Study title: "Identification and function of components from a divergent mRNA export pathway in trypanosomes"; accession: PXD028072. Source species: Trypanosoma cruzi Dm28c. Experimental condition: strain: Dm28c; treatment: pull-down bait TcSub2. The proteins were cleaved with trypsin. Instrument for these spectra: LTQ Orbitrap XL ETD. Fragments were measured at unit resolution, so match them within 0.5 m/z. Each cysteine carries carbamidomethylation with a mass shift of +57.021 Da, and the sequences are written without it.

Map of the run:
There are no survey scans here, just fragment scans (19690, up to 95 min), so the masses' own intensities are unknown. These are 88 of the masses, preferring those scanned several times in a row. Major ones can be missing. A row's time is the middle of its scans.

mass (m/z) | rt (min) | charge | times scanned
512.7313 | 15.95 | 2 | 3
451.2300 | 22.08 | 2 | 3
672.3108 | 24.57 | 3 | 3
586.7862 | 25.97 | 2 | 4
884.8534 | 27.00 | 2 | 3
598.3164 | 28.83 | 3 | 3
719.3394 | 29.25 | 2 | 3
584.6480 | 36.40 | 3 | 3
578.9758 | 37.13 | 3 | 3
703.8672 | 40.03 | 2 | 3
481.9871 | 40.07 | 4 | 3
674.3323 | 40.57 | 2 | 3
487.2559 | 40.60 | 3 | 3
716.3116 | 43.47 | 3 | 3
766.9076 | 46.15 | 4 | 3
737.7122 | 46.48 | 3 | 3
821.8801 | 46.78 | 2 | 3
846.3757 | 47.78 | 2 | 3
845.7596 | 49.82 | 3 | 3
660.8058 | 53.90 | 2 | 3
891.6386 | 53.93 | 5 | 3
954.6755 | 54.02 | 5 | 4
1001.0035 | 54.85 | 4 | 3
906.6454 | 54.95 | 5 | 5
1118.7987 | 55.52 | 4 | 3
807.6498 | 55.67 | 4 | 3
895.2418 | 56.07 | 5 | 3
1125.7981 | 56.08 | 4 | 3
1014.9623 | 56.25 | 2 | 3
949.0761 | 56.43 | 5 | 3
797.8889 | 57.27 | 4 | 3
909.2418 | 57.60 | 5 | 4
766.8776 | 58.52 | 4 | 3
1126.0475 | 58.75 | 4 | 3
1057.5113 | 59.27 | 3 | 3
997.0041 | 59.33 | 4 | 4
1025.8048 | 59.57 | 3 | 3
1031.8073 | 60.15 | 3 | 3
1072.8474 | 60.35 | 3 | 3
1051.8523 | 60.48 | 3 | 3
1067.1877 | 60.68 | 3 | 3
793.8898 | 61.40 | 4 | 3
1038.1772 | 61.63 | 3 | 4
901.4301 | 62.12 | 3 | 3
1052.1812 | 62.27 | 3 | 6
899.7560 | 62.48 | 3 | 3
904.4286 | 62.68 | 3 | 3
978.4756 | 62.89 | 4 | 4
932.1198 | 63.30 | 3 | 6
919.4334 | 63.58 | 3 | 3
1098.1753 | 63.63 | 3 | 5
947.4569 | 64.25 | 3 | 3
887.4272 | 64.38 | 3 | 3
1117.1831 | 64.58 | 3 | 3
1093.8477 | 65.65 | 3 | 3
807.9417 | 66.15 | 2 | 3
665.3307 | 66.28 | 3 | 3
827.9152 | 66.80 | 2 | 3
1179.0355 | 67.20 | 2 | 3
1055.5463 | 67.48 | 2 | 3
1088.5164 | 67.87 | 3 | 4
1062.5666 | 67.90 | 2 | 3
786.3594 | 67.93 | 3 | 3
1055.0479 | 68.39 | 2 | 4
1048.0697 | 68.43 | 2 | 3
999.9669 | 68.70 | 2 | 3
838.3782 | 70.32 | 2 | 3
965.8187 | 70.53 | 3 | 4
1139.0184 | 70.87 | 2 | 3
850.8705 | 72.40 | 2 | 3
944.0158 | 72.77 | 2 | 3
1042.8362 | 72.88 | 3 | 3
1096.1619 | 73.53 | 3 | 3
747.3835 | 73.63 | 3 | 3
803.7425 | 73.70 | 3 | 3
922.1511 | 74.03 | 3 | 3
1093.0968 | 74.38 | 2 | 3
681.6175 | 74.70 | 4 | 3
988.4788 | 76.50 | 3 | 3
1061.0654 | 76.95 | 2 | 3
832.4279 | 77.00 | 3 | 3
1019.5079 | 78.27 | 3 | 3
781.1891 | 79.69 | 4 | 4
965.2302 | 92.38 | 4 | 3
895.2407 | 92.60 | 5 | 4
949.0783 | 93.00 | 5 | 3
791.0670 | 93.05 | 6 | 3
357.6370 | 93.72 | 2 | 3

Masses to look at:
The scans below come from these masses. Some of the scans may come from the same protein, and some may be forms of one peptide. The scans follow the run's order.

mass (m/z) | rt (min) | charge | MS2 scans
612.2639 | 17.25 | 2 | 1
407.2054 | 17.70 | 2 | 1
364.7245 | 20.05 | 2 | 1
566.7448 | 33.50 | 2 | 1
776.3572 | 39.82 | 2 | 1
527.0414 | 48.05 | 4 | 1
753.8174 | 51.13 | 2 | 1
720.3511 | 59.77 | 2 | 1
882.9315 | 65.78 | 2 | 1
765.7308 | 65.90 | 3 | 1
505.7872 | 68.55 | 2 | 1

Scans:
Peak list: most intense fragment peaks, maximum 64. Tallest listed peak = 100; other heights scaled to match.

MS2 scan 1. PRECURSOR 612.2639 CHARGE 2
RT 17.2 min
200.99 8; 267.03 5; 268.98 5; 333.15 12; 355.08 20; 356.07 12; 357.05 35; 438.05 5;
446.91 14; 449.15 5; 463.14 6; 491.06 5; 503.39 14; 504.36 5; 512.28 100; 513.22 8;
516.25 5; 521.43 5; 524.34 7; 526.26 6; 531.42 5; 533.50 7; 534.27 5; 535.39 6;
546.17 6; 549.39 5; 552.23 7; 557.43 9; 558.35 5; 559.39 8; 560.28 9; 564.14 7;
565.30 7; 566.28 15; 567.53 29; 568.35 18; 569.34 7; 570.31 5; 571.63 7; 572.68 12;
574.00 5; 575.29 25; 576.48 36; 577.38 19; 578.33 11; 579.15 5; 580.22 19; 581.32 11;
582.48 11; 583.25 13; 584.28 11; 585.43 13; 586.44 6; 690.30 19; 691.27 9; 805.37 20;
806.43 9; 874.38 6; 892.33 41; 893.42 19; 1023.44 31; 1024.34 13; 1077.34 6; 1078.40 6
Possible peptides: {"AEMSDDNKGEK": 0.99}
Fragment ions: 512.28: y9++ | 892.33: y8 | 576.48: y10++ | 1023.44: y9 | 575.29: y5 | 805.37: y7 | 893.42: y8 13C | 690.30: y6 | 446.91: y8++ | 503.39: y9-H2O++ | 1024.34: y9 13C | 333.15: y3 | 691.27: y6 13C | 806.43: y7 13C | 200.99: b2 | 1077.34: b10 | 516.25: b5-H2O

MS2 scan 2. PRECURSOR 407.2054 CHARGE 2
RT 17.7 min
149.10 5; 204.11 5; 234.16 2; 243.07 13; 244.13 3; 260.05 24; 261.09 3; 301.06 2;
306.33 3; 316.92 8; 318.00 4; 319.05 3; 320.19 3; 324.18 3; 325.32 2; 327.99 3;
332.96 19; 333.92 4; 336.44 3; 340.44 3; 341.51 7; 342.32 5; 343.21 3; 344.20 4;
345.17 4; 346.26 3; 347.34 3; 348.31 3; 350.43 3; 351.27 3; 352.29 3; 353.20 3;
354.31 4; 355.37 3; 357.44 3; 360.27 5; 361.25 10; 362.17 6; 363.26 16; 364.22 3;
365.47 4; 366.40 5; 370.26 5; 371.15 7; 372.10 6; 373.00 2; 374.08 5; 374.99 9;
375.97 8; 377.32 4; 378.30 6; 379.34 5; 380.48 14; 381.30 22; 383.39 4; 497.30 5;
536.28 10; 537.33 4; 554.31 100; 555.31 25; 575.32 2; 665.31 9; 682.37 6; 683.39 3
Possible peptides: {"MQGVGHGK": 0.99}
Fragment ions: 554.31: y6 | 555.31: y6 13C | 260.05: b2 | 243.07: b2-NH3 | 536.28: y6-H2O | 665.31: y7-NH3 | 682.37: y7 | 497.30: y5 | 204.11: y2 | 683.39: y7 13C | 324.18: y3-NH3

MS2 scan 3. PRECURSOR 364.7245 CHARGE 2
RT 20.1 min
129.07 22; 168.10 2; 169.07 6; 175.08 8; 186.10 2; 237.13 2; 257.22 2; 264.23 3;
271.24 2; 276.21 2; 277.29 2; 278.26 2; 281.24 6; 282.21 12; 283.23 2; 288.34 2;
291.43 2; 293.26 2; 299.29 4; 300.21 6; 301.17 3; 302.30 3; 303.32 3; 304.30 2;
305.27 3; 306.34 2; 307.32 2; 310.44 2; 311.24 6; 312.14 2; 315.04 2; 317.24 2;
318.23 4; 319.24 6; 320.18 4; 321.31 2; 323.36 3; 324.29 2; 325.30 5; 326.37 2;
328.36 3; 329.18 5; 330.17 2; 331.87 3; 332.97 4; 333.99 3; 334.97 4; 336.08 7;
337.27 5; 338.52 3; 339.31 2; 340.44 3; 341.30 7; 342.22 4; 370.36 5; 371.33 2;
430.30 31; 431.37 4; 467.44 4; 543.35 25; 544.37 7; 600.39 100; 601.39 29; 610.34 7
Possible peptides: {"KGLAPSR": 0.90}
Fragment ions: 600.39: y6 | 430.30: y4 | 601.39: y6 13C | 543.35: y5 | 282.21: b3-NH3 | 175.08: y1 | 544.37: y5 13C | 169.07: b2-NH3 | 281.24: b3-H2O | 370.36: b4 | 431.37: y4 13C | 299.29: b3 | 168.10: b2-H2O | 186.10: b2 | 371.33: b4 13C

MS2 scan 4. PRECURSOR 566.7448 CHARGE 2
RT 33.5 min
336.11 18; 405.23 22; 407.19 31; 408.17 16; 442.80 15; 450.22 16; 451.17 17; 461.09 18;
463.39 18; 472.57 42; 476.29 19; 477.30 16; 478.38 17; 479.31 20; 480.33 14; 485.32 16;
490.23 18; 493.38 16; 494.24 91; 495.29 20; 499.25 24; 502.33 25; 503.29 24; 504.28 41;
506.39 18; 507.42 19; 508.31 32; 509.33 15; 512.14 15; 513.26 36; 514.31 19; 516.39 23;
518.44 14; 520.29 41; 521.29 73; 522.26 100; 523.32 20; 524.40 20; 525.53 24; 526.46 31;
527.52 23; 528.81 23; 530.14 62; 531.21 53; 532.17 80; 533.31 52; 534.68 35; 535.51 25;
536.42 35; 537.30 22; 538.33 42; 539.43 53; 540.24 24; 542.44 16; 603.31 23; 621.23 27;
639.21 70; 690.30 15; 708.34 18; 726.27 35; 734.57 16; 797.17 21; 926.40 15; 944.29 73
Possible peptides: {"YESSTASAM[+15.9949]VA": 0.90}
Fragment ions: 494.24: y5 | 944.29: b9 | 639.21: b6 | 726.27: b7 | 407.19: y4 | 621.23: b6-H2O | 495.29: y5 13C | 708.34: b7-H2O | 336.11: y3 | 926.40: b9-H2O

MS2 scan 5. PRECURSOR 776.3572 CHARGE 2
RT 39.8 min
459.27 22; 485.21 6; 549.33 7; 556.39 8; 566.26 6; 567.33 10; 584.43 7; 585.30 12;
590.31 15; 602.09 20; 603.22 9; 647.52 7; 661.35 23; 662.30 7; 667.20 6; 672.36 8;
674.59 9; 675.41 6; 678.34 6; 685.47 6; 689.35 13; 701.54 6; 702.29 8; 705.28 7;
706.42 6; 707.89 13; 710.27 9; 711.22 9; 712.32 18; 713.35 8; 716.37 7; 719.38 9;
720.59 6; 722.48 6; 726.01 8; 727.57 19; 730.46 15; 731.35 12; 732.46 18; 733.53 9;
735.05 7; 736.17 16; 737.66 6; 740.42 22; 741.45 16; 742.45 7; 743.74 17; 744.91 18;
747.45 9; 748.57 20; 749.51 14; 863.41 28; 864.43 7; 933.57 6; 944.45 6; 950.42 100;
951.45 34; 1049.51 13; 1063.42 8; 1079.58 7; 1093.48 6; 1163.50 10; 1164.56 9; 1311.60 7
Possible peptides: {"STAENVSSDAMGNLR": 0.99}
Fragment ions: 950.42: y9 | 951.45: y9 13C | 863.41: y8 | 661.35: y6 | 459.27: y4 | 590.31: y5 | 1049.51: y10 | 689.35: b7 | 585.30: b6-NH3 | 1163.50: y11 | 1164.56: y11 13C | 672.36: b7-NH3 | 662.30: y6 13C | 864.43: y8 13C | 1093.48: b11 | 944.45: b10-H2O | 485.21: b5-H2O

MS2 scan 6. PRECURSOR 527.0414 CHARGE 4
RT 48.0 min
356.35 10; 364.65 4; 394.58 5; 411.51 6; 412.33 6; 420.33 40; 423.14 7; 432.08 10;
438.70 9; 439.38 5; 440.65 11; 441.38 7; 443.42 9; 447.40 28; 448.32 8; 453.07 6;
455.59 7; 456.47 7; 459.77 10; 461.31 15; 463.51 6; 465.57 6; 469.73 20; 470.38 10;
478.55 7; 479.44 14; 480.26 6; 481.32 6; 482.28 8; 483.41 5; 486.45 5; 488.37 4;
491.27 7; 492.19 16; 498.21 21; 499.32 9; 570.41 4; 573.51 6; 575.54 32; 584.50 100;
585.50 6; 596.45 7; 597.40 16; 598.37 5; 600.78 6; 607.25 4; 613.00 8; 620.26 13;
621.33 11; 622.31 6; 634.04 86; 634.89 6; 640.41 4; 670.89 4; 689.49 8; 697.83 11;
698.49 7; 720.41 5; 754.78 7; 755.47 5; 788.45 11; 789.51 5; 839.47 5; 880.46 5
Possible peptides: {"IRPMVNQVELHPLFQQR": 0.99}
Fragment ions: 584.50: y9++ | 634.04: y10++ | 420.33: b7++ | 575.54: y9-H2O++ | 498.21: b4 | 469.73: b8++ | 597.40: b5 | 697.83: y11++ | 788.45: y6 | 356.35: b6++ | 499.32: b4 13C | 839.47: b7 | 789.51: y6 13C | 598.37: b5 13C

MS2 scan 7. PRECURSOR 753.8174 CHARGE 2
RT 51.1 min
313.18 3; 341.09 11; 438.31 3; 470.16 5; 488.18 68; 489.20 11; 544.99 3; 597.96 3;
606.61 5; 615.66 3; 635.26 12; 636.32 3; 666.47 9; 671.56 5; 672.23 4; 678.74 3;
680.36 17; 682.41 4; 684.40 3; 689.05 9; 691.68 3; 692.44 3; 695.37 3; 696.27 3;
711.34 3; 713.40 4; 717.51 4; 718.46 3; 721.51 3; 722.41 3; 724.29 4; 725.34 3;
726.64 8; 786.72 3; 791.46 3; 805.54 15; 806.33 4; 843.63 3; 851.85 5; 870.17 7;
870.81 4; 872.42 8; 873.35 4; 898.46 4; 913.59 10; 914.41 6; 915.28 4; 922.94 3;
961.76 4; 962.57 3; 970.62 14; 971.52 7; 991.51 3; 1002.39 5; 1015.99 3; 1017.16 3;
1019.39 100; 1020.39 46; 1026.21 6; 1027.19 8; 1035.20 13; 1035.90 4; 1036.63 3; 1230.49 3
Possible peptides: {"FGGHPDNFFPGGEE": 0.90}
Fragment ions: 1019.39: b9 | 488.18: y5 | 1020.39: b9 13C | 680.36: y13++ or b13++ | 635.26: y6 | 489.20: y5 13C | 872.42: b8 | 470.16: y5-H2O | 1002.39: b9-NH3 | 873.35: b8 13C | 636.32: y6 13C | 1230.49: b12

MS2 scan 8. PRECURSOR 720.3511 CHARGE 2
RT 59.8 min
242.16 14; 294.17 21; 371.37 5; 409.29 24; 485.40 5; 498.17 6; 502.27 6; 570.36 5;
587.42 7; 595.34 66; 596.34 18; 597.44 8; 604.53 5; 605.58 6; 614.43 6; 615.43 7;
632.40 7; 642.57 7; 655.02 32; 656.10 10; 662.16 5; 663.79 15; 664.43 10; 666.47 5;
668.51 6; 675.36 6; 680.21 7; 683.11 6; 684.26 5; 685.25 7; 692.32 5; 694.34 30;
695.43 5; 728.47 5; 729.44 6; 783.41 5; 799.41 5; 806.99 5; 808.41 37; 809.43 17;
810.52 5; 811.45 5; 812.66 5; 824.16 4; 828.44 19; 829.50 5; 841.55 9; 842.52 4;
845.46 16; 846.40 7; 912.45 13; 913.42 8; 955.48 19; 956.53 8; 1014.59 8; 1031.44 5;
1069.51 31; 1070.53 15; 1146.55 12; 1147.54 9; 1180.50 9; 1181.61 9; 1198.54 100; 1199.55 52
Possible peptides: {"IQENFNVWDFK": 0.99}
Fragment ions: 1198.54: y9 | 595.34: y4 | 1199.55: y9 13C | 808.41: y6 | 655.02: y10-H2O++ | 1069.51: y8 | 694.34: y5 | 409.29: y3 | 294.17: y2 | 828.44: b7-NH3 | 955.48: y7 | 596.34: y4 13C | 809.43: y6 13C | 845.46: b7 | 1070.53: y8 13C | 663.79: y10++ | 242.16: b2 | 1146.55: b9 | 1147.54: b9 13C | 1181.61: y9-NH3 | 1180.50: y9-H2O | 956.53: y7 13C | 1014.59: b8-NH3 | 632.40: b5 | 615.43: b5-NH3 | 846.40: b7 13C | 614.43: b5-H2O | 729.44: b6-NH3 | 695.43: y5 13C | 1031.44: b8 | 829.50: b7-NH3 13C | 728.47: b6-H2O

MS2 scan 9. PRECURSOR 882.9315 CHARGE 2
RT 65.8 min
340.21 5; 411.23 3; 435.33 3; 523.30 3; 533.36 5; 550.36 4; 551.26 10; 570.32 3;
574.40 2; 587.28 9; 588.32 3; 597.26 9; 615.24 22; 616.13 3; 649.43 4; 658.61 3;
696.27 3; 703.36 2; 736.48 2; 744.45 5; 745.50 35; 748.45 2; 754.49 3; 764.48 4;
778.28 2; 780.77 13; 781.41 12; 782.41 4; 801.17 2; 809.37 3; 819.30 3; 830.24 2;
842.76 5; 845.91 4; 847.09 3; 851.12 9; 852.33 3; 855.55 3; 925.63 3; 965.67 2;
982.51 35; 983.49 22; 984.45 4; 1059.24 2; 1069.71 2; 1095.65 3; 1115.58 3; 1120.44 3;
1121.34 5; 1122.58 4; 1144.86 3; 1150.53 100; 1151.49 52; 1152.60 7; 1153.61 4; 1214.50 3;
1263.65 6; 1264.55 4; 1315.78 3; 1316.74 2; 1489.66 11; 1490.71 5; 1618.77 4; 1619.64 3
Possible peptides: {"GM[+15.9949]APEIPEDLYCLIK": 0.99}
Fragment ions: 1150.53: y9 | 1151.49: y9 13C | 745.50: y12++ | 615.24: b6 | 780.77: y13++ | 1489.66: y12 | 587.28: a6 | 597.26: b6-H2O | 1263.65: y10 | 533.36: y4 | 1490.71: y12 13C | 1618.77: b14 | 1264.55: y10 13C | 809.37: y6 | 616.13: b6 13C | 696.27: y5 | 1214.50: b11-H2O | 1619.64: b14 13C

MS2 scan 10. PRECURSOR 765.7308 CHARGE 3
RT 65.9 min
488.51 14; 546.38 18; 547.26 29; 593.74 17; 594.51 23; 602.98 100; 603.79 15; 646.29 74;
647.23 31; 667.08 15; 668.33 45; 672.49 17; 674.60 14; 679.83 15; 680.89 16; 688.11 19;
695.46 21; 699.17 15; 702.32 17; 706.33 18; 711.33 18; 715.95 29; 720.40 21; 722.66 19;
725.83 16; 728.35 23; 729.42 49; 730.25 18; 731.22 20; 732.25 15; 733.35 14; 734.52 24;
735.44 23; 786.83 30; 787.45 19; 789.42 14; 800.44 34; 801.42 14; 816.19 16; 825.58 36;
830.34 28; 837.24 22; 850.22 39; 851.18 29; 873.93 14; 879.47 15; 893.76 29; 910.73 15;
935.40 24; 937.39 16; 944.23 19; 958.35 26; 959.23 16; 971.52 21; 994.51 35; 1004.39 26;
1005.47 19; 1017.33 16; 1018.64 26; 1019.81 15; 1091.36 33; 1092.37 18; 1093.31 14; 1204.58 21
Possible peptides: {"[-17.0265]-QHNIAVTAWSPLGSGYEAGILK": 0.99}
Fragment ions: 602.98: y12++ | 646.29: b6 or y13++ | 850.22: y8 | 825.58: y16++ | 994.51: y10 | 1091.36: b10 | 547.26: b5 | 1018.64: b20++ | 1004.39: b9 | 1204.58: y12 | 1005.47: b9 13C | 1092.37: b10 13C | 546.38: b10++ | 937.39: y9 | 910.73: y18++ | 679.83: b13++

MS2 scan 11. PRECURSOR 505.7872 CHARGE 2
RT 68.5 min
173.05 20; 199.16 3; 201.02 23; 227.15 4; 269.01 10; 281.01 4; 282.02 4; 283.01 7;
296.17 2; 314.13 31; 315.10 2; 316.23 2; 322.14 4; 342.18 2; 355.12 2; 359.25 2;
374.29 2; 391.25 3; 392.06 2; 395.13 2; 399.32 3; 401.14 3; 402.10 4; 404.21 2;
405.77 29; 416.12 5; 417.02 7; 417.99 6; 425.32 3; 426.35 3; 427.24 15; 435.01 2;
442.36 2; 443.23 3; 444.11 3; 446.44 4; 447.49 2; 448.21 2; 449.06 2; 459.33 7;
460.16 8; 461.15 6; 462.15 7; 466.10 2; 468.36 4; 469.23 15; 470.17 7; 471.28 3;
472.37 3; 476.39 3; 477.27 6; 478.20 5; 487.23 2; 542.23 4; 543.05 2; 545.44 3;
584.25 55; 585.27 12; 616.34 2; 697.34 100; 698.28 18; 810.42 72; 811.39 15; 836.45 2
Possible peptides: {"SLIIDFFR": 0.50, "SLLIDFFR": 0.50}
These differ only by I and L, which have the same mass.
Fragment ions (best match): 697.34: y5 | 810.42: y6 | 584.25: y4 | 314.13: b3 | 405.77: y6++ | 201.02: b2 | 173.05: a2 | 698.28: y5 13C | 811.39: y6 13C | 427.24: b4 | 469.23: y3 | 585.27: y4 13C | 470.17: y3 13C | 542.23: b5 | 322.14: y2 | 836.45: b7 | 296.17: b3-H2O

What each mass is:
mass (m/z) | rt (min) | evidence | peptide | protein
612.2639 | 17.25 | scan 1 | AEMSDDNKGEK | a variant or close relative of Uncharacterized protein (A0A2V2WXX6)
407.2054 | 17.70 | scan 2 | MQGVGHGK | 40S ribosomal protein S13 (V5BSE4)
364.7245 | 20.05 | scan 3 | KGLAPSR | 40S ribosomal protein S13 (V5BSE4)
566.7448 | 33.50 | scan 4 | YESSTASAM[+15.9949]VA | 40S ribosomal protein S13 (V5BSE4)
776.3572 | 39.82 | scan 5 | STAENVSSDAMGNLR | Ribosome production factor 2 homolog (V5BAA9)
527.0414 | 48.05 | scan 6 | IRPMVNQVELHPLFQQR | 9,11-endoperoxide prostaglandin H2 reductase (V5BBS9)
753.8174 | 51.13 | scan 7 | FGGHPDNFFPGGEE | a variant or close relative of 9,11-endoperoxide prostaglandin H2 reductase (V5BBS9)
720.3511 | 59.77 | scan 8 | IQENFNVWDFK | 9,11-endoperoxide prostaglandin H2 reductase (V5BBS9)
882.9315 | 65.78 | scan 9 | GM[+15.9949]APEIPEDLYCLIK | 40S ribosomal protein S13 (V5BSE4)
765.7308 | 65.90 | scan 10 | [-17.0265]-QHNIAVTAWSPLGSGYEAGILK | 9,11-endoperoxide prostaglandin H2 reductase (V5BBS9)
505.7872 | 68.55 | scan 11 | SLIIDFFR (I or L uncertain) | Ribosome production factor 2 homolog (V5BAA9)

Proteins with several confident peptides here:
- Scans 2, 3, 4 and 9: 4 peptides of 40S ribosomal protein S13 (TCDM_13834, V5BSE4). These scans cover residues 4-11, 43-49, 79-93 and 141-151 of its 151 residues.
- Scans 5 and 11: 2 peptides of Ribosome production factor 2 homolog (TCDM_11084, V5BAA9). These scans cover residues 116-123 and 237-251 of its 318 residues.
- Scans 6, 7, 8 and 10: 4 peptides of 9,11-endoperoxide prostaglandin H2 reductase (TCDM_00490, V5BBS9) or of its close relatives.